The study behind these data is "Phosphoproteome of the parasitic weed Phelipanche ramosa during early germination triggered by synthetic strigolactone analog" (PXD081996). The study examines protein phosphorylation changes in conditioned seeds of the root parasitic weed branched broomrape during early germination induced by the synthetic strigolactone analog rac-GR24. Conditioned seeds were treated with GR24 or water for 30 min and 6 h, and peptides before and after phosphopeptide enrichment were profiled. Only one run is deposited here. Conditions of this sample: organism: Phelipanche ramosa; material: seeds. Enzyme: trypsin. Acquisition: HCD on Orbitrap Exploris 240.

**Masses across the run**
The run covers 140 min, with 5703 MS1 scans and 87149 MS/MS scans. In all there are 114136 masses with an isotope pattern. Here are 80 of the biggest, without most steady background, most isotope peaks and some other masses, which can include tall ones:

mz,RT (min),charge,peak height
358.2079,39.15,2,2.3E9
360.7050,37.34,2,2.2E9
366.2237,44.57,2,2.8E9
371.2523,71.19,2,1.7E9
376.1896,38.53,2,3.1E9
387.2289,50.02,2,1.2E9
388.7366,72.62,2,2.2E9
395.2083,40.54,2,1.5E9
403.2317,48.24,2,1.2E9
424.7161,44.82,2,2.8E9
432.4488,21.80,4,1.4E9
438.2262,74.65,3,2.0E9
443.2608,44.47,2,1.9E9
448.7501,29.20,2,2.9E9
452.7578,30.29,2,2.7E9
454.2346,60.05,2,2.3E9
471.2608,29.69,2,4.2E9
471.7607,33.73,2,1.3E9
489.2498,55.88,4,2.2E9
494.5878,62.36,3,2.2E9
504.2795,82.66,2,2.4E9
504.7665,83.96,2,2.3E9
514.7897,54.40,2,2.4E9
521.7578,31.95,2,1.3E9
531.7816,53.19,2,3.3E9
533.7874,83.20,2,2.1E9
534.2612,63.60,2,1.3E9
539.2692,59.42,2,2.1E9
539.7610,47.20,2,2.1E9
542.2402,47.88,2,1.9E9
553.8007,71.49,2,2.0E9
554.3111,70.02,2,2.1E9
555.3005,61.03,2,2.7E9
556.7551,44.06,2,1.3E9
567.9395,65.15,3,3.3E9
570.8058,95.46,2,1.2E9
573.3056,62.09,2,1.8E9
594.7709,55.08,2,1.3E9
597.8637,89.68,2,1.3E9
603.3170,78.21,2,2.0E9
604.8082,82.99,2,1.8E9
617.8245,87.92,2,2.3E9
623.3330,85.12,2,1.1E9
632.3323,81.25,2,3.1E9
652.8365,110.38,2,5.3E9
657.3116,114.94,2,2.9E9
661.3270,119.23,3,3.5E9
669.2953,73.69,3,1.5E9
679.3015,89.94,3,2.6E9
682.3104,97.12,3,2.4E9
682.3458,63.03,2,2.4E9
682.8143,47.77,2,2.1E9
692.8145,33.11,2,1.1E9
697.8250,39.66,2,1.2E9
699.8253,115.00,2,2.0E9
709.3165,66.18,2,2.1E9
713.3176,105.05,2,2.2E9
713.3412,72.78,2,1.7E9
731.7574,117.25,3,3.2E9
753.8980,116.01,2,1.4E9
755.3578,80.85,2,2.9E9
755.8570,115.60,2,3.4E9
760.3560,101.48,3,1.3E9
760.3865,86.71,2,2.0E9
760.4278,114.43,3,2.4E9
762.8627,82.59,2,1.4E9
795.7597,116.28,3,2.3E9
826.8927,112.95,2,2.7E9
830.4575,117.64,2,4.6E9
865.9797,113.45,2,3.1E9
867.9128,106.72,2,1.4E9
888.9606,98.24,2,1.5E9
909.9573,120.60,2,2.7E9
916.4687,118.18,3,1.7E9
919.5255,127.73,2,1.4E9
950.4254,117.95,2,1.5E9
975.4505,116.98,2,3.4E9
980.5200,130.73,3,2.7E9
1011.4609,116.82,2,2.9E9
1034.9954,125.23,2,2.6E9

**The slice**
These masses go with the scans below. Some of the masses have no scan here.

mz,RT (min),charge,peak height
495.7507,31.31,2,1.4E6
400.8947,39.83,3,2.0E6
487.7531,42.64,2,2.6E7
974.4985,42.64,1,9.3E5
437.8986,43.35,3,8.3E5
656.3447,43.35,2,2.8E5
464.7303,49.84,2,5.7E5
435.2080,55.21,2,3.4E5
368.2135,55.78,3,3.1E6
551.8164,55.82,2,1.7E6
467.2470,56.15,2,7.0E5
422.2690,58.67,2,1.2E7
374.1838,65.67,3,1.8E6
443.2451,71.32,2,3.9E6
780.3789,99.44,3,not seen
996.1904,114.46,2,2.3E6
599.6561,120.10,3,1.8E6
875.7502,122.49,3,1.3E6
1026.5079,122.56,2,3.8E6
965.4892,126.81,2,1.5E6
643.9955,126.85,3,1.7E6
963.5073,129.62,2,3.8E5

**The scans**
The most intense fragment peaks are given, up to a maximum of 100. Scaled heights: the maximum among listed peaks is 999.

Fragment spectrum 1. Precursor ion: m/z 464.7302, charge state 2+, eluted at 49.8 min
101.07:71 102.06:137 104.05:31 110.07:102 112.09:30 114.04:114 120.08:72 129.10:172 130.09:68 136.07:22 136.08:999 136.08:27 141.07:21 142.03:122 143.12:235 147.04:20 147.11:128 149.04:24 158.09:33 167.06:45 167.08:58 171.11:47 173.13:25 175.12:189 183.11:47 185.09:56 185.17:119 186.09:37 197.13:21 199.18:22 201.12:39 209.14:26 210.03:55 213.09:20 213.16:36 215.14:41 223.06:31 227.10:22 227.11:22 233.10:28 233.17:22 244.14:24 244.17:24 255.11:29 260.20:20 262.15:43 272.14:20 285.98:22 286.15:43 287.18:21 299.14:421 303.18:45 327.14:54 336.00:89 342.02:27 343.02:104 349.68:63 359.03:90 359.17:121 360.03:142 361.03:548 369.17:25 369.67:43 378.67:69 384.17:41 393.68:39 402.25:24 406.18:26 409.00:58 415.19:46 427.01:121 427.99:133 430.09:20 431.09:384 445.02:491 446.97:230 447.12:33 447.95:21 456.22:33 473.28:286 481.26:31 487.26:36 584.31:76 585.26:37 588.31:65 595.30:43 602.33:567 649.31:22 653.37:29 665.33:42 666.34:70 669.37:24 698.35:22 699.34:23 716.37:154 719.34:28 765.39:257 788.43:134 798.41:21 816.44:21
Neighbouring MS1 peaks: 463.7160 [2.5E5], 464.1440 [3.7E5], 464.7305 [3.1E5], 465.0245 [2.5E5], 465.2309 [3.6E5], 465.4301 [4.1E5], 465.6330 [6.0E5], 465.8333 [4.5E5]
Ions assigned: 175.12 -> y1 | 303.18 -> y2 | 473.28 -> y4 | 602.33 -> y5 | 765.39 -> y6 | 327.14 -> b2 | 158.09 -> y1-NH3 | 286.15 -> y2-NH3 | 584.31 -> y5-H2O | 299.14 -> a2 | 456.22 -> precursor-NH3²⁺ | 101.07 -> imm. Q | 102.06 -> imm. E | 112.09 -> imm. R-NH3 | 136.08 -> imm. Y
Suggested sequence: YYEGLQR (0.95)

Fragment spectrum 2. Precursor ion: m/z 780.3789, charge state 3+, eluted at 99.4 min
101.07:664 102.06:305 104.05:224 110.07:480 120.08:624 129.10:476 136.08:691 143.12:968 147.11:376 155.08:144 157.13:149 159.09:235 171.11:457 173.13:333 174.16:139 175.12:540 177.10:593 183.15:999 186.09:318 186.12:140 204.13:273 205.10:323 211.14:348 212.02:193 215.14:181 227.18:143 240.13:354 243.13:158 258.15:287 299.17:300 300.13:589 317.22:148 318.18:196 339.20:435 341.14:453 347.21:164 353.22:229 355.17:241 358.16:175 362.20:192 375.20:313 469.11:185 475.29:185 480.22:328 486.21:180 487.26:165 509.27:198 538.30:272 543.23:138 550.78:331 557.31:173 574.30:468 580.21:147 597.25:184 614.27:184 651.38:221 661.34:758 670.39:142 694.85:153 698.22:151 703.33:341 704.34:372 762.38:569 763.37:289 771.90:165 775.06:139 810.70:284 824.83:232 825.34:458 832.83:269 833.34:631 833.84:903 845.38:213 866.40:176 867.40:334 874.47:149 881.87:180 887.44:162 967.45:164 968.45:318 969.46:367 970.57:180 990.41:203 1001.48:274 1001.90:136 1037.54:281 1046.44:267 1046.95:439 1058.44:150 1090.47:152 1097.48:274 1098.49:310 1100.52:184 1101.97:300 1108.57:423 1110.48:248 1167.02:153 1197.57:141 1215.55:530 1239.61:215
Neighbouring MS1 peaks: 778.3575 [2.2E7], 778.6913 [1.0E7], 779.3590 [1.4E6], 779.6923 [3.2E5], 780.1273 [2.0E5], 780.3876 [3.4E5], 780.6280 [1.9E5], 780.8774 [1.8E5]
Ions assigned: none
Suggested sequence: none found

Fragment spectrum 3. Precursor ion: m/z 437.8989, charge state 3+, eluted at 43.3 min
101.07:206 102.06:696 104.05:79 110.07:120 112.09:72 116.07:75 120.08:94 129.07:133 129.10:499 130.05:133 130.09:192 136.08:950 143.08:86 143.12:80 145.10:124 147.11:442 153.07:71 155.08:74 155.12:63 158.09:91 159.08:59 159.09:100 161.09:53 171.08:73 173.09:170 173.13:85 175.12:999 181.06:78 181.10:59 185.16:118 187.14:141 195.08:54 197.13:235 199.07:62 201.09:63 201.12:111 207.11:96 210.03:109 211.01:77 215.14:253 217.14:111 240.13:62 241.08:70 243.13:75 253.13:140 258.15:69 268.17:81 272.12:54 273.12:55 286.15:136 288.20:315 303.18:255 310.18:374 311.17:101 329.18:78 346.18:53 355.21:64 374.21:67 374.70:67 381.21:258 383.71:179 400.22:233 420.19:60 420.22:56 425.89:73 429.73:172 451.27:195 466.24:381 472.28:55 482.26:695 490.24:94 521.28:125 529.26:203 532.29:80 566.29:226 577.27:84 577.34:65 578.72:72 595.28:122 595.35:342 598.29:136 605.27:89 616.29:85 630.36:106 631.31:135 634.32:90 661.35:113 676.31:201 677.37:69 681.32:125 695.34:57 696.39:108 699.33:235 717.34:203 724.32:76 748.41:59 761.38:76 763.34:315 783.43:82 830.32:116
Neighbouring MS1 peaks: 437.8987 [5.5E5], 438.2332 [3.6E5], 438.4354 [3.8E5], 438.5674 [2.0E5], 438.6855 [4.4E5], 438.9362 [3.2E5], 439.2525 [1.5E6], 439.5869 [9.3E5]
Ions assigned: 147.11 -> y1 | 310.18 -> y2 | 381.21 -> y3 | 482.26 -> y4 | 595.35 -> y5 | 696.39 -> y6 | 783.43 -> y7 | 258.15 -> b2 | 329.18 -> b3 | 400.22 -> b4 | 529.26 -> b5 | 616.29 -> b6 | 717.34 -> b7 | 466.24 -> b9²⁺ | 129.10 -> y1-H2O | 130.09 -> y1-NH3 | 577.34 -> y5-H2O | 240.13 -> b2-H2O | 311.17 -> b3-H2O | 699.33 -> b7-H2O | 272.12 -> int. EAA | 102.06 -> imm. E | 136.08 -> imm. Y
Suggested sequence: KEAAESTLTAYK (0.99)

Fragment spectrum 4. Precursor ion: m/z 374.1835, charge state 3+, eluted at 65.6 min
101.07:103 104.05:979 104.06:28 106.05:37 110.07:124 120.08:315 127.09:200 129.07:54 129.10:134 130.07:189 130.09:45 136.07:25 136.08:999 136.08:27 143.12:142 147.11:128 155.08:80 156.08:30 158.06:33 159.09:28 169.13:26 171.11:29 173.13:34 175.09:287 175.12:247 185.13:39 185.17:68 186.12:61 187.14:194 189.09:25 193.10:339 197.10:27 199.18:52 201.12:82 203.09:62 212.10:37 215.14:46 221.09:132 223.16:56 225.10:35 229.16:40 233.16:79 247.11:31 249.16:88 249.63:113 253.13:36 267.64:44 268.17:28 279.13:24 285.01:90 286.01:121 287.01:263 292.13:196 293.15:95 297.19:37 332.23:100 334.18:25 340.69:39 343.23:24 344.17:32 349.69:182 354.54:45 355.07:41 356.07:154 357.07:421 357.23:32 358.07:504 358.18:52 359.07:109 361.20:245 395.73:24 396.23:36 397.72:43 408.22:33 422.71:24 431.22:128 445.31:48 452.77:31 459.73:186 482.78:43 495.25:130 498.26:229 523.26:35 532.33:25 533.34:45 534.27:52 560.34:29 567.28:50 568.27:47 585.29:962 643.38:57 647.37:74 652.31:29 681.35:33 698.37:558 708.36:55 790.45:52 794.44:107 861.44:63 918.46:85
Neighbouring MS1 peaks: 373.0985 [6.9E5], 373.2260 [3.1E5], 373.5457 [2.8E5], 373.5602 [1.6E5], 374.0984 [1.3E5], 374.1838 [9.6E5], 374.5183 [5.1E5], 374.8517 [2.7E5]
Ions assigned: 175.12 -> y1 | 361.20 -> y2 | 498.26 -> y3 | 249.63 -> y3²⁺ | 585.29 -> y4 | 293.15 -> y4²⁺ | 698.37 -> y5 | 349.69 -> y5²⁺ | 861.44 -> y6 | 431.22 -> y6²⁺ | 918.46 -> y7 | 459.73 -> y7²⁺ | 495.25 -> y8²⁺ | 203.09 -> b2 | 344.17 -> y2-NH3 | 567.28 -> y4-H2O | 568.27 -> y4-NH3 | 681.35 -> y5-NH3 | 340.69 -> y5-H2O²⁺ | 422.71 -> y6-NH3²⁺ | 175.09 -> a2 | 101.07 -> int. AG-CO | 129.07 -> int. AG | 173.13 -> int. LS-CO | 193.10 -> int. GY-CO | 197.10 -> int. SH-CO | 201.12 -> int. LS | 221.09 -> int. GY | 225.10 -> int. SH | 292.13 -> int. AGY | 334.18 -> int. GYL | 104.05 -> imm. M | 110.07 -> imm. H | 136.08 -> imm. Y | 159.09 -> imm. W
Suggested sequence: MAGYLSHWR (0.99)
Apparently also in the isolation window: GPGLFSDIGKK/3 at m/z 373.55, with 147.11 -> y1 | 155.08 -> b2 | 212.10 -> b3 | 332.23 -> y3 | 445.31 -> y4 | 560.34 -> y5 | 647.37 -> y6 | 794.44 -> y7

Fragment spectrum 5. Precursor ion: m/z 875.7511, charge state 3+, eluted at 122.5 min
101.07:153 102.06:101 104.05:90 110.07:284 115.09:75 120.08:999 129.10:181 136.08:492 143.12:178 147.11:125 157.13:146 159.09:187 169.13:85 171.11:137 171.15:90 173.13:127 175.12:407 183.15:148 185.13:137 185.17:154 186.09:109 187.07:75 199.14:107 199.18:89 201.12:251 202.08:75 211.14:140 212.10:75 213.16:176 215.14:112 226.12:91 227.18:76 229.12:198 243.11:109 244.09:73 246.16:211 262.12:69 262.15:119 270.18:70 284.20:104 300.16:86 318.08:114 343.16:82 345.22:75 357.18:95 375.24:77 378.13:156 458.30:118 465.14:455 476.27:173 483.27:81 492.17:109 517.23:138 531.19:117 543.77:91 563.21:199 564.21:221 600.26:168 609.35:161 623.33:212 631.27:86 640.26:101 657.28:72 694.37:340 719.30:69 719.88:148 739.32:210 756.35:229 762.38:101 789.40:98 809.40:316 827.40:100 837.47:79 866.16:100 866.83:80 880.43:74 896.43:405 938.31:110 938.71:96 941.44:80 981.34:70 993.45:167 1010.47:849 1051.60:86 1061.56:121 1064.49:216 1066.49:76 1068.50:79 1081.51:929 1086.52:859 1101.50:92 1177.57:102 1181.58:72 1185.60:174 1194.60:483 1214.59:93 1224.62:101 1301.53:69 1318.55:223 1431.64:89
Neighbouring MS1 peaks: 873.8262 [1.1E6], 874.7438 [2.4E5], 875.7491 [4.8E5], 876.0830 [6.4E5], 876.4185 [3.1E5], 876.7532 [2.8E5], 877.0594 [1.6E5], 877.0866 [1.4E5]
Ions assigned: 175.12 -> y1 | 246.16 -> y2 | 345.22 -> y3 | 476.27 -> y4 | 623.33 -> y5 | 694.37 -> y6 | 809.40 -> y7 | 896.43 -> y8 | 1010.47 -> y9 | 1081.51 -> y10 | 1194.60 -> y11 | 229.12 -> b2 | 343.16 -> b3 | 600.26 -> b5 | 657.28 -> b6 | 756.35 -> b7 | 827.40 -> b8 | 941.44 -> b9 | 1318.55 -> b12 | 1431.64 -> b13 | 993.45 -> y9-NH3 | 1064.49 -> y10-NH3 | 1177.57 -> y11-NH3 | 640.26 -> b6-NH3 | 739.32 -> b7-NH3 | 1301.53 -> b12-NH3 | 201.12 -> a2 | 143.12 -> int. VA-CO | 157.13 -> int. LA-CO | 171.11 -> int. VA | 185.13 -> int. LA | 186.09 -> int. AN | 187.07 -> int. EG | 199.18 -> int. IL-CO | 202.08 -> int. NS | 227.18 -> int. IL | 243.11 -> int. NQ | 244.09 -> int. EN | 262.12 -> int. NF | 357.18 -> int. EGVA | 378.13 -> int. FDD | 492.17 -> int. NFDD | 101.07 -> imm. Q | 102.06 -> imm. E | 104.05 -> imm. M | 120.08 -> imm. F
Suggested sequence: VENQEGVANFDDILANSDAFMVAR (0.99)

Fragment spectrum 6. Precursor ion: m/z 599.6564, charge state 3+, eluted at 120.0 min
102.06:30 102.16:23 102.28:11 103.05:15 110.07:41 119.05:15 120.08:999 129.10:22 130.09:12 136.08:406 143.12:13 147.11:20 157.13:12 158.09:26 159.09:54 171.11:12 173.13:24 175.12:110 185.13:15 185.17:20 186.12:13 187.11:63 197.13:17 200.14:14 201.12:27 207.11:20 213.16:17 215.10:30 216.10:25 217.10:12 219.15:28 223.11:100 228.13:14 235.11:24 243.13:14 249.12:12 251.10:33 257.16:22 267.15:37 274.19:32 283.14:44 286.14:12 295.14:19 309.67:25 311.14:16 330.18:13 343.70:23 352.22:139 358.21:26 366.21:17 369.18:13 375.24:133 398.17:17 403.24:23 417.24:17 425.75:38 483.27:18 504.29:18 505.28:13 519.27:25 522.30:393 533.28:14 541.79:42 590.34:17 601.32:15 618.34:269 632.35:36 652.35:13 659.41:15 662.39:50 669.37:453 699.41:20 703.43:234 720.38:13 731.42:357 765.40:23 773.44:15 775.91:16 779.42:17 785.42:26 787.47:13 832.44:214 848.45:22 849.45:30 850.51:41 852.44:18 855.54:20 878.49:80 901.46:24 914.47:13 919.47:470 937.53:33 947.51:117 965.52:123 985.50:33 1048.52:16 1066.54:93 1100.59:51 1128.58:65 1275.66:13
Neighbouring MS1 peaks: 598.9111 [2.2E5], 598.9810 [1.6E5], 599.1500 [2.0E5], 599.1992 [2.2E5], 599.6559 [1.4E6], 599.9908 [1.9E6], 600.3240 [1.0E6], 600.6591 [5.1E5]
Ions assigned: 175.12 -> y1 | 375.24 -> y3 | 522.30 -> y4 | 669.37 -> y5 | 832.44 -> y6 | 919.47 -> y7 | 1066.54 -> y8 | 775.91 -> y12²⁺ | 849.45 -> y13²⁺ | 403.24 -> b3 | 504.29 -> b4 | 618.34 -> b5 | 309.67 -> b5²⁺ | 731.42 -> b6 | 366.21 -> b6²⁺ | 878.49 -> b7 | 965.52 -> b8 | 483.27 -> b8²⁺ | 1128.58 -> b9 | 1275.66 -> b10 | 158.09 -> y1-NH3 | 358.21 -> y3-NH3 | 505.28 -> y4-NH3 | 652.35 -> y5-NH3 | 901.46 -> y7-H2O | 1048.52 -> y8-H2O | 947.51 -> b8-H2O | 219.15 -> a2 | 590.34 -> a5 | 703.43 -> a6 | 937.53 -> a8 | 1100.59 -> a9 | 173.13 -> int. VT-CO | 200.14 -> int. NI-CO | 201.12 -> int. VT | 207.11 -> int. FS-CO | 216.10 -> int. TN | 217.10 -> int. FS-H2O | 223.11 -> int. SY-CO | 228.13 -> int. NI | 235.11 -> int. FS | 251.10 -> int. SY | 267.15 -> int. FF-CO | 283.14 -> int. YF-CO | 295.14 -> int. FF | 311.14 -> int. YF | 398.17 -> int. FSY | 519.27 -> int. FRTN | 120.08 -> imm. F | 136.08 -> imm. Y
Suggested sequence: VFRTNIFSYFFVTR (0.95)

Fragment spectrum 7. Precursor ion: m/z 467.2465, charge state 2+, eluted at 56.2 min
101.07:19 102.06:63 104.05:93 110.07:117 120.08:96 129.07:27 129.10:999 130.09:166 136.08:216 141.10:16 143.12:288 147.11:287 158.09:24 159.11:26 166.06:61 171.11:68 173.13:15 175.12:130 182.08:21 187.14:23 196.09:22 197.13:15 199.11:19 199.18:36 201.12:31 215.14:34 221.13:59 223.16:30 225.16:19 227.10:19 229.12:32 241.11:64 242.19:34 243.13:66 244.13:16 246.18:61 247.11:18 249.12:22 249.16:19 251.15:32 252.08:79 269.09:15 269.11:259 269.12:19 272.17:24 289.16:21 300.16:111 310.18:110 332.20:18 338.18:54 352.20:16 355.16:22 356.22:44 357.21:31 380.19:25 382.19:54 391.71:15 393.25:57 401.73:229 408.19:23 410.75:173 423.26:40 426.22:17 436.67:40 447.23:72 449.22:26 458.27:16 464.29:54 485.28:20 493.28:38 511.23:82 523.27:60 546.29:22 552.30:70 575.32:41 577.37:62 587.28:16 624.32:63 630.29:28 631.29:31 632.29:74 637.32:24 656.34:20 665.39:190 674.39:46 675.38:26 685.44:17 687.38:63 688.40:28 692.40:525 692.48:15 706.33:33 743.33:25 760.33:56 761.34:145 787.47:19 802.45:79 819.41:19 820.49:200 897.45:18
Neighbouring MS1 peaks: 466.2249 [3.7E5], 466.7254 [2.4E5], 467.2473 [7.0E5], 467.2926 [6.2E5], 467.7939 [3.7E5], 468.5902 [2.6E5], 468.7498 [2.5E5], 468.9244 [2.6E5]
Ions assigned: 147.11 -> y1 | 310.18 -> y2 | 423.26 -> y3 | 552.30 -> y4 | 665.39 -> y5 | 802.45 -> y6 | 401.73 -> y6²⁺ | 269.11 -> b2 | 382.19 -> b3 | 511.23 -> b4 | 624.32 -> b5 | 129.10 -> y1-H2O | 130.09 -> y1-NH3 | 241.11 -> a2 | 356.22 -> int. IEI | 380.19 -> int. HIE | 493.28 -> int. HIEI | 102.06 -> imm. E | 104.05 -> imm. M | 110.07 -> imm. H | 136.08 -> imm. Y
Suggested sequence: MHIEIYK (0.99)

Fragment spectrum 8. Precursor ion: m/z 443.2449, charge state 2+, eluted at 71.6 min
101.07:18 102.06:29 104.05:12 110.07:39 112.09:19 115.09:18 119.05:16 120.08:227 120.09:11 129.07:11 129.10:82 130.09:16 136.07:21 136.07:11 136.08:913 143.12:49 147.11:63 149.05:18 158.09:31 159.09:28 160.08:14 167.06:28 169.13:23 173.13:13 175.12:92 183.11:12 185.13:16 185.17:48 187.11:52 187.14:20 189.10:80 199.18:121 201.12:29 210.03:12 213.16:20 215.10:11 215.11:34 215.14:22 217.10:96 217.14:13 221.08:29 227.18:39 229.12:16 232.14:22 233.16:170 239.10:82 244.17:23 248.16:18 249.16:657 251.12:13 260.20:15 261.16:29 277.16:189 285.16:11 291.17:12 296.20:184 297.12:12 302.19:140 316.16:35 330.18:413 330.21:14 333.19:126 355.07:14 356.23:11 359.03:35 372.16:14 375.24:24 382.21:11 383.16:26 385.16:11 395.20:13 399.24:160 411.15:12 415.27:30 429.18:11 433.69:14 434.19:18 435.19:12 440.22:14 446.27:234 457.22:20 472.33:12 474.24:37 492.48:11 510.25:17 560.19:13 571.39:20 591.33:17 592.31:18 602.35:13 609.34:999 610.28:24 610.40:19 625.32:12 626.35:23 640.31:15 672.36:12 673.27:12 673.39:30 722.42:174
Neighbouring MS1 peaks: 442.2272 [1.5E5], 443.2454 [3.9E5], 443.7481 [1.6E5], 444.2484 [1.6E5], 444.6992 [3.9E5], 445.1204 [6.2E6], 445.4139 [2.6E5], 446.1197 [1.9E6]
Ions assigned: 175.12 -> y1 | 232.14 -> y2 | 333.19 -> y3 | 446.27 -> y4 | 609.34 -> y5 | 722.42 -> y6 | 277.16 -> b2 | 440.22 -> b3 | 158.09 -> y1-NH3 | 215.11 -> y2-NH3 | 316.16 -> y3-NH3 | 591.33 -> y5-H2O | 592.31 -> y5-NH3 | 249.16 -> a2 | 187.14 -> int. LT-CO | 215.14 -> int. LT | 112.09 -> imm. R-NH3 | 136.08 -> imm. Y
Suggested sequence: YLYLTGR (0.99)

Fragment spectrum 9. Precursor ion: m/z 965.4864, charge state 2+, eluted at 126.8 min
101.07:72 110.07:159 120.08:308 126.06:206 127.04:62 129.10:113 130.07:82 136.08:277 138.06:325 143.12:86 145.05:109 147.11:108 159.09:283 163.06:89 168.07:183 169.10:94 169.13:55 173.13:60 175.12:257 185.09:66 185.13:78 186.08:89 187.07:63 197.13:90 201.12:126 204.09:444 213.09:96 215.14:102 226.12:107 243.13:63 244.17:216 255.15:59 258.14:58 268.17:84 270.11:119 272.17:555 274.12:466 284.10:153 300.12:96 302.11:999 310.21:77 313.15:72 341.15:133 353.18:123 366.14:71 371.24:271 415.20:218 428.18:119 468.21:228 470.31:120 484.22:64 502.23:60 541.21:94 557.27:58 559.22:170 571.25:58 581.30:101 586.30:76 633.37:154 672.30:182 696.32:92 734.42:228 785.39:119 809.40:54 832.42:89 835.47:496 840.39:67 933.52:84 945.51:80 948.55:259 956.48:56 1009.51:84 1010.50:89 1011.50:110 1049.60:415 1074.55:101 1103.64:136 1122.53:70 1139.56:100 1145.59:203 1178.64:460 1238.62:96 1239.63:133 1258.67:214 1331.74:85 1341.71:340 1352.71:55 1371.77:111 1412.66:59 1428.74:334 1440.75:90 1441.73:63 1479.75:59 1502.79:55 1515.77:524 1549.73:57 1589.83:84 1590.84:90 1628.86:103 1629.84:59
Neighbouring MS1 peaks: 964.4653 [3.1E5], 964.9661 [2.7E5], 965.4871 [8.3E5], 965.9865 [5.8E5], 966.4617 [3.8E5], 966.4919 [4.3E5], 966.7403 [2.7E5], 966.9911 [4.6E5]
Ions assigned: 175.12 -> y1 | 272.17 -> y2 | 371.24 -> y3 | 470.31 -> y4 | 633.37 -> y5 | 734.42 -> y6 | 835.47 -> y7 | 948.55 -> y8 | 1049.60 -> y9 | 1178.64 -> y10 | 1341.71 -> y11 | 1428.74 -> y12 | 1515.77 -> y13 | 1628.86 -> y14 | 302.11 -> b2 | 415.20 -> b3 | 502.23 -> b4 | 255.15 -> y2-NH3 | 284.10 -> b2-H2O | 484.22 -> b4-H2O | 571.25 -> b5-H2O | 274.12 -> a2 | 956.48 -> precursor-H2O²⁺ | 169.13 -> int. VP-CO | 173.13 -> int. LS-CO | 197.13 -> int. VP | 201.12 -> int. LS | 215.14 -> int. TL | 136.08 -> imm. Y | 159.09 -> imm. W
Suggested sequence: DWLSSYETLTTYVVPR (0.99)

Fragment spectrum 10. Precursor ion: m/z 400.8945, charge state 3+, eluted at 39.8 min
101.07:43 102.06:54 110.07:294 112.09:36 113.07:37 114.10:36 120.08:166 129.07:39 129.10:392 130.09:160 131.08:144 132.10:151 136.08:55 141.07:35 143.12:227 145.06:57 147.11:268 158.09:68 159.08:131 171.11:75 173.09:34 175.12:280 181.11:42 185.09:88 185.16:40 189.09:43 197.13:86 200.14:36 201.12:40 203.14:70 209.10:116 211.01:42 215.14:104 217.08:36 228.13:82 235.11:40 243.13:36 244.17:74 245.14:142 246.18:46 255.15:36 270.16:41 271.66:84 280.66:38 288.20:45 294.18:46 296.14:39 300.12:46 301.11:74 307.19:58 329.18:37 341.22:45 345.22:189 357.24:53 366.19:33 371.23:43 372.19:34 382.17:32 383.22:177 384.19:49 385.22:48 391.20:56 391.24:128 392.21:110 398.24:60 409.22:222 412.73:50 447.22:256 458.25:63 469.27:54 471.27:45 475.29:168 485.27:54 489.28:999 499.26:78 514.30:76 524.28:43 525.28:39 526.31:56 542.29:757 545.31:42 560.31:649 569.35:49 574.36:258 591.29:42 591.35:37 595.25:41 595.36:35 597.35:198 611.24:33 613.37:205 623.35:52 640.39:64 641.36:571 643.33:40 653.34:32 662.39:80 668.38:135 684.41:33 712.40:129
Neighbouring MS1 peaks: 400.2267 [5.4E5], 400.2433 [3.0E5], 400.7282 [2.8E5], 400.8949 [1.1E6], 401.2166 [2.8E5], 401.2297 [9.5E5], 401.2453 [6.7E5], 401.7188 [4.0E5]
Ions assigned: 175.12 -> y1 | 288.20 -> y2 | 345.22 -> y3 | 489.28 -> y5 | 245.14 -> y5²⁺ | 560.31 -> y6 | 280.66 -> y6²⁺ | 371.23 -> b3 | 485.27 -> b5 | 542.29 -> b6 | 641.36 -> b7 | 712.40 -> b8 | 158.09 -> y1-NH3 | 385.22 -> y4-NH3 | 471.27 -> y5-H2O | 271.66 -> y6-H2O²⁺ | 524.28 -> b6-H2O | 623.35 -> b7-H2O | 514.30 -> a6 | 613.37 -> a7 | 684.41 -> a8 | 228.13 -> int. GVA | 301.11 -> int. EGGG | 102.06 -> imm. E | 112.09 -> imm. R-NH3
Suggested sequence: KLEGGGVASGGLR (0.99)
Apparently also in the isolation window: HASIPFK/2 at m/z 400.23, with 147.11 -> y1 | 209.10 -> b2 | 294.18 -> y2 | 296.14 -> b3 | 391.24 -> y3 | 409.22 -> b4 | 591.35 -> y5 | 653.34 -> b6 | 662.39 -> y6

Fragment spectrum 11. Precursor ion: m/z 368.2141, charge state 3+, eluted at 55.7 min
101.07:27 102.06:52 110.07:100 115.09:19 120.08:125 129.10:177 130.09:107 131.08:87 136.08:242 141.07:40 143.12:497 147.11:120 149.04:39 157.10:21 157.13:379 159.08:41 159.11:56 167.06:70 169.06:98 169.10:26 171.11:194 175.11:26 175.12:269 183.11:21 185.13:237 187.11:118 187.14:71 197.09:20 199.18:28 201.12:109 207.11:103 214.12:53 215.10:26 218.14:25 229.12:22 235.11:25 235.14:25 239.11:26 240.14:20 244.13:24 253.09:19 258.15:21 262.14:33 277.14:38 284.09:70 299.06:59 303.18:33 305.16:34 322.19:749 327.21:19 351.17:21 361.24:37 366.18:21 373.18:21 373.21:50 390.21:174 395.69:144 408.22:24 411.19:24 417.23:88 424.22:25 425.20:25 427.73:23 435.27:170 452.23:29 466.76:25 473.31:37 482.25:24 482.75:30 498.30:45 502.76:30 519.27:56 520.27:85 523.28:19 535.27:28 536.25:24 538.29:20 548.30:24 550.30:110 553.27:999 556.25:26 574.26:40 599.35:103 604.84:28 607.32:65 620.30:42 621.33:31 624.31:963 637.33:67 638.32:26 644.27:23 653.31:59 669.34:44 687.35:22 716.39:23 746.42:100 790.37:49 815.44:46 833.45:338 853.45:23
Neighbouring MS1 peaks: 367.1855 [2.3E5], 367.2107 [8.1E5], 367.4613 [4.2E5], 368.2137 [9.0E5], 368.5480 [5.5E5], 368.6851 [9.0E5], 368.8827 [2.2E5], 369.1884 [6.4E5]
Ions assigned: 147.11 -> y1 | 361.24 -> y3 | 498.30 -> y4 | 599.35 -> y5 | 746.42 -> y6 | 833.45 -> y7 | 417.23 -> y7²⁺ | 466.76 -> y8²⁺ | 171.11 -> b2 | 129.10 -> y1-H2O | 130.09 -> y1-NH3 | 815.44 -> y7-H2O | 408.22 -> y7-H2O²⁺ | 143.12 -> a2 | 240.14 -> int. AVS-H2O | 258.15 -> int. AVS | 110.07 -> imm. H | 120.08 -> imm. F
Suggested sequence: VAVSFTHTIK (0.99)

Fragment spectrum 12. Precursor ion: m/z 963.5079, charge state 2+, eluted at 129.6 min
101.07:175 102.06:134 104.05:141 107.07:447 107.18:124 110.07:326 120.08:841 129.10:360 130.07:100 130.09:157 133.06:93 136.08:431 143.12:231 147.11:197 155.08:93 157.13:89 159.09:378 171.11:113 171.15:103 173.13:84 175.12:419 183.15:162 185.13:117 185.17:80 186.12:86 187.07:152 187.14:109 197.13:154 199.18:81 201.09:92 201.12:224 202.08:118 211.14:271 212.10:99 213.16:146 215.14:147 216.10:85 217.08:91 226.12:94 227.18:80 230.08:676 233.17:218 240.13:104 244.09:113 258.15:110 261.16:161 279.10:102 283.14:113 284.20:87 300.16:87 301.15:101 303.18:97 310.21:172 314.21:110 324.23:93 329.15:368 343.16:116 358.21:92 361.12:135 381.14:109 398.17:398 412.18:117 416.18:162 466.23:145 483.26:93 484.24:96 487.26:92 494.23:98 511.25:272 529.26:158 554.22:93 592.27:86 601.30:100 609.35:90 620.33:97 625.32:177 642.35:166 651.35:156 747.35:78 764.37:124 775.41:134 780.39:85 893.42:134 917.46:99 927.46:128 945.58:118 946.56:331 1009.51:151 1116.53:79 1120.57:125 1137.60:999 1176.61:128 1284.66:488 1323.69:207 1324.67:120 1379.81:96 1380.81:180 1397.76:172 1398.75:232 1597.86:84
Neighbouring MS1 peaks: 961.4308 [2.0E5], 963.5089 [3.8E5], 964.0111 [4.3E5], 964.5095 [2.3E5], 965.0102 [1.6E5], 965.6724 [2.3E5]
Ions assigned: 147.11 -> y1 | 261.16 -> y2 | 651.35 -> y5 | 780.39 -> y6 | 927.46 -> y7 | 1137.60 -> y9 | 1284.66 -> y10 | 1397.76 -> y11 | 1597.86 -> y13 | 230.08 -> b2 | 329.15 -> b3 | 416.18 -> b4 | 529.26 -> b5 | 642.35 -> b6 | 129.10 -> y1-H2O | 130.09 -> y1-NH3 | 1120.57 -> y9-NH3 | 398.17 -> b4-H2O | 511.25 -> b5-H2O | 625.32 -> b6-NH3 | 202.08 -> a2 | 301.15 -> a3 | 314.21 -> int. SLL | 358.21 -> int. LFP | 487.26 -> int. PIFE | 601.30 -> int. PIFEN | 764.37 -> int. PIFENY | 102.06 -> imm. E | 120.08 -> imm. F | 136.08 -> imm. Y
Suggested sequence: DNVSLLFPIFENYLNK (0.99)

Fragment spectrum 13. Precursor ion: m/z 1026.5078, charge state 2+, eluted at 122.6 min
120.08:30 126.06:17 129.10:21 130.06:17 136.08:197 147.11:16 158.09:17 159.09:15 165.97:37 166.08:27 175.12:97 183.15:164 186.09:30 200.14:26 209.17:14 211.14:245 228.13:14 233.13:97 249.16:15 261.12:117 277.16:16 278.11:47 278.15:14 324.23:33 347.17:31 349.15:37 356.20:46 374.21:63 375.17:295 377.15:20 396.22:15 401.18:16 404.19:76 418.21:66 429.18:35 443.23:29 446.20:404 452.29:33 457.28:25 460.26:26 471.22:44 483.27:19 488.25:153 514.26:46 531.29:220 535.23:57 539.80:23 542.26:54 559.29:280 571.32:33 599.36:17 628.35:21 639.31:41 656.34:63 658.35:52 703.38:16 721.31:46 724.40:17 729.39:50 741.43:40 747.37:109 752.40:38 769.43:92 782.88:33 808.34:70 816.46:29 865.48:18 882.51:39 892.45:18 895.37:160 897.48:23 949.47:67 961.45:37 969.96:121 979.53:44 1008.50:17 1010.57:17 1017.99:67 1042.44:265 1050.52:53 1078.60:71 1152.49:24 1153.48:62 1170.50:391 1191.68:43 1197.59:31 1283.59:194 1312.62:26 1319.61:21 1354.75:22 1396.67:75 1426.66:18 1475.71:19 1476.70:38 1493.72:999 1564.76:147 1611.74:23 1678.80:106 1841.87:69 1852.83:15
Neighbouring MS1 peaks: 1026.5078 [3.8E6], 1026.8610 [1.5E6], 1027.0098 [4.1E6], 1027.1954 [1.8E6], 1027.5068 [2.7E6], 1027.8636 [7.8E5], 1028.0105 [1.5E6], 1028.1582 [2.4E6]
Ions assigned: 175.12 -> y1 | 347.17 -> y3 | 404.19 -> y4 | 535.23 -> y5 | 721.31 -> y6 | 808.34 -> y7 | 895.37 -> y8 | 1042.44 -> y9 | 1170.50 -> y10 | 1283.59 -> y11 | 1396.67 -> y12 | 1493.72 -> y13 | 747.37 -> y13²⁺ | 1564.76 -> y14 | 782.88 -> y14²⁺ | 1678.80 -> y15 | 1841.87 -> y16 | 969.96 -> y17²⁺ | 211.14 -> b2 | 374.21 -> b3 | 488.25 -> b4 | 559.29 -> b5 | 656.34 -> b6 | 769.43 -> b7 | 882.51 -> b8 | 1010.57 -> b9 | 158.09 -> y1-NH3 | 1152.49 -> y10-H2O | 1153.48 -> y10-NH3 | 1475.71 -> y13-H2O | 1476.70 -> y13-NH3 | 961.45 -> y17-NH3²⁺ | 356.20 -> b3-H2O | 471.22 -> b4-NH3 | 542.26 -> b5-NH3 | 639.31 -> b6-NH3 | 752.40 -> b7-NH3 | 865.48 -> b8-NH3 | 183.15 -> a2 | 460.26 -> a4 | 531.29 -> a5 | 628.35 -> a6 | 741.43 -> a7 | 1017.99 -> precursor-NH3²⁺ | 186.09 -> int. NA | 233.13 -> int. PY-CO | 261.12 -> int. PY | 278.11 -> int. YN | 324.23 -> int. PLI | 349.15 -> int. YNA | 375.17 -> int. PYN | 396.22 -> int. NAPL | 446.20 -> int. PYNA | 452.29 -> int. PLIQ | 599.36 -> int. PLIQF | 120.08 -> imm. F | 136.08 -> imm. Y | 159.09 -> imm. W
Suggested sequence: LPYNAPLIQFSSWMGGDR (0.50) / IPYNAPLIQFSSWMGGDR (0.50)

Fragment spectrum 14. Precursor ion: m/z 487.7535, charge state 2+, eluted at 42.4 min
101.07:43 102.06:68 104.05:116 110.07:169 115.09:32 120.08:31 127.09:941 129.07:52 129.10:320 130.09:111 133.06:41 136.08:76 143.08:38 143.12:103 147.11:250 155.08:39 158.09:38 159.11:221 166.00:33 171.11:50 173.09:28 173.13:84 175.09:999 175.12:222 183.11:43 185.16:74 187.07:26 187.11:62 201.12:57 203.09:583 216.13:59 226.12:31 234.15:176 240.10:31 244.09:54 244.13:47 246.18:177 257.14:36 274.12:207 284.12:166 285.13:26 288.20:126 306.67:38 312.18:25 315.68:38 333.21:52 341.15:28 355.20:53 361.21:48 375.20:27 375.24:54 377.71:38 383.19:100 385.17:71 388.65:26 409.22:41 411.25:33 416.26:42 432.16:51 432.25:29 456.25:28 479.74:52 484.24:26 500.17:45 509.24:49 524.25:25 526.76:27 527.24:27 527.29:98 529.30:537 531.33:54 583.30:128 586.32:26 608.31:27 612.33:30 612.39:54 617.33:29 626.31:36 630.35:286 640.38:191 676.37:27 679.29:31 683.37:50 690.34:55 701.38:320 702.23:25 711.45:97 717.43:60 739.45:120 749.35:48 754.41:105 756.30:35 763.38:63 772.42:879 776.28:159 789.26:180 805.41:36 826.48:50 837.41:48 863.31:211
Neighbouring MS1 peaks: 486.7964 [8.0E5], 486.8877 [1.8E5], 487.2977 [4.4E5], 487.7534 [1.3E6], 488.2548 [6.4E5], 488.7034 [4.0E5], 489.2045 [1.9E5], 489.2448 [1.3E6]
Ions assigned: 147.11 -> y1 | 246.18 -> y2 | 361.21 -> y3 | 432.25 -> y4 | 529.30 -> y5 | 630.35 -> y6 | 315.68 -> y6²⁺ | 701.38 -> y7 | 772.42 -> y8 | 203.09 -> b2 | 274.12 -> b3 | 129.10 -> y1-H2O | 130.09 -> y1-NH3 | 612.33 -> y6-H2O | 306.67 -> y6-H2O²⁺ | 683.37 -> y7-H2O | 754.41 -> y8-H2O | 377.71 -> y8-H2O²⁺ | 175.09 -> a2 | 115.09 -> int. AA-CO | 143.08 -> int. AA | 155.08 -> int. AT-H2O | 173.09 -> int. AT | 187.07 -> int. AD | 226.12 -> int. AAT-H2O | 244.13 -> int. AAT | 284.12 -> int. PAD | 383.19 -> int. PADV | 385.17 -> int. TPAD | 104.05 -> imm. M
Suggested sequence: AMAATPADVK (0.99)

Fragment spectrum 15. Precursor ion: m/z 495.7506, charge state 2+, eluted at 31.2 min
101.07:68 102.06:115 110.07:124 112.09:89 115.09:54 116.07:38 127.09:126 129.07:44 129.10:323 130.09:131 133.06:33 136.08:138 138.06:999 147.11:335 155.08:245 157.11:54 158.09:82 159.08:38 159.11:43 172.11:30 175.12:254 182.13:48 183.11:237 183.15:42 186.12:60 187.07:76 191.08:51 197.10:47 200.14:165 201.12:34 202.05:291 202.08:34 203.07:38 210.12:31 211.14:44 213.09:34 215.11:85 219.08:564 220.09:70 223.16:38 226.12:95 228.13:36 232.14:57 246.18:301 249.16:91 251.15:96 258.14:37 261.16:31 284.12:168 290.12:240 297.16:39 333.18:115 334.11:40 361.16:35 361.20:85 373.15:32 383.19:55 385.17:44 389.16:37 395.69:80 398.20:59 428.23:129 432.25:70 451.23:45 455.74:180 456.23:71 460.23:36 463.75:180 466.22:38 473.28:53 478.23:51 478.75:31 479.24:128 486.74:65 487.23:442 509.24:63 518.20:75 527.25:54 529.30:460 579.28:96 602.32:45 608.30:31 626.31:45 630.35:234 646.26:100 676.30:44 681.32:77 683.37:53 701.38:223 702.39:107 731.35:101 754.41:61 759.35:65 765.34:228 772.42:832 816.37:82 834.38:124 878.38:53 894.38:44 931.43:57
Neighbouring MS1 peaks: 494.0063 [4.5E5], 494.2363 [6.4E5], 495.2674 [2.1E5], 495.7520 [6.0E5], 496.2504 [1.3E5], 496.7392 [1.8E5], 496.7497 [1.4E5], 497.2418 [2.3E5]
Compared with scan 14, this peptide measures about 15.99 Da heavier. The peaks in common include that scan's y1, y2, y4, y5, y6, y7 and y8. Shifted by that mass: that scan's b2 to 219.08, b3 to 290.12.
Ions assigned: 147.11 -> y1 | 246.18 -> y2 | 432.25 -> y4 | 529.30 -> y5 | 630.35 -> y6 | 701.38 -> y7 | 772.42 -> y8 | 460.23 -> y9²⁺ | 219.08 -> b2 | 290.12 -> b3 | 361.16 -> b4 | 129.10 -> y1-H2O | 130.09 -> y1-NH3 | 683.37 -> y7-H2O | 754.41 -> y8-H2O | 428.23 -> y9-CH4SO²⁺ | 451.23 -> y9-H2O²⁺ | 155.08 -> b2-CH4SO | 226.12 -> b3-CH4SO | 297.16 -> b4-CH4SO | 398.20 -> b5-CH4SO | 681.32 -> b8-CH4SO | 191.08 -> a2 | 463.75 -> precursor-CH4SO²⁺ | 284.12 -> int. PAD | 383.19 -> int. PADV | 385.17 -> int. TPAD
Suggested sequence: AM(+15.99)AATPADVK (0.99)

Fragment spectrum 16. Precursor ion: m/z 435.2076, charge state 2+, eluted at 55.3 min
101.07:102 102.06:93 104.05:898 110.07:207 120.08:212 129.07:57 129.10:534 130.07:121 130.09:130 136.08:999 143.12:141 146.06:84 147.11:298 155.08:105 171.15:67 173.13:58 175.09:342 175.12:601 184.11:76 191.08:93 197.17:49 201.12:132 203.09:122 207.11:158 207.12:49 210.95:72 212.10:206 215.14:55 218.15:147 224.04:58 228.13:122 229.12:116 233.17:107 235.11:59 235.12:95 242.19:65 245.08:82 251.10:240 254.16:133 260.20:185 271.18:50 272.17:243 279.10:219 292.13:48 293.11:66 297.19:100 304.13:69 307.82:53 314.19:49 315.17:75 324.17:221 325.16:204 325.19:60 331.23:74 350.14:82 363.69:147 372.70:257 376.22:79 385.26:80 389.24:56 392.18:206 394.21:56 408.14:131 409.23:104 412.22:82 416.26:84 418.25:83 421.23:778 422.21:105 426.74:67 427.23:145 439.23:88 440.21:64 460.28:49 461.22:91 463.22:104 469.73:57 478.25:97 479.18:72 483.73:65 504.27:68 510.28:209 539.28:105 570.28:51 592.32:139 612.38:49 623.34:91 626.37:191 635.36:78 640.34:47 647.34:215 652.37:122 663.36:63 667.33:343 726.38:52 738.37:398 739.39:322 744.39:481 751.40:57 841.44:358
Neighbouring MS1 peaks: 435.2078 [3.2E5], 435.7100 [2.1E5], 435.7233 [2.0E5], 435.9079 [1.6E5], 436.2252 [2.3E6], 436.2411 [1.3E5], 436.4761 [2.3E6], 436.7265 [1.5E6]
Ions assigned: 147.11 -> y1 | 260.20 -> y2 | 389.24 -> y3 | 504.27 -> y4 | 667.33 -> y5 | 738.37 -> y6 | 203.09 -> b2 | 129.10 -> y1-H2O | 130.09 -> y1-NH3 | 242.19 -> y2-H2O | 325.16 -> y5-H2O²⁺ | 175.09 -> a2 | 350.14 -> int. AYD | 408.14 -> int. YDE | 479.18 -> int. AYDE | 102.06 -> imm. E | 104.05 -> imm. M | 136.08 -> imm. Y
Suggested sequence: MAYDEIK (0.99)

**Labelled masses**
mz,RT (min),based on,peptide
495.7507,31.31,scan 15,AM(+15.99)AATPADVK
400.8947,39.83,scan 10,KLEGGGVASGGLR
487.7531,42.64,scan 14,AMAATPADVK
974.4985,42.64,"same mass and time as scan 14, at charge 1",AMAATPADVK
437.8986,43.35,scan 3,KEAAESTLTAYK
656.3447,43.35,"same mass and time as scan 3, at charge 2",KEAAESTLTAYK
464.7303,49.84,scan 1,YYEGLQR
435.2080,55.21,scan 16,MAYDEIK
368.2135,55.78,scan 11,VAVSFTHTIK
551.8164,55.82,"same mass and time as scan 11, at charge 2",VAVSFTHTIK
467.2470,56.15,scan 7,MHIEIYK
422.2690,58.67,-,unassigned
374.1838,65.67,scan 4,MAGYLSHWR
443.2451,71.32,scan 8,YLYLTGR
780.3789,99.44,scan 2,unassigned
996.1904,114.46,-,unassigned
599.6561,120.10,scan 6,VFRTNIFSYFFVTR
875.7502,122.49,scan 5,VENQEGVANFDDILANSDAFMVAR
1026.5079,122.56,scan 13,LPYNAPLIQFSSWMGGDR (I or L uncertain)
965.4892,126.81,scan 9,DWLSSYETLTTYVVPR
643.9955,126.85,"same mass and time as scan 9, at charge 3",DWLSSYETLTTYVVPR
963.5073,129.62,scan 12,DNVSLLFPIFENYLNK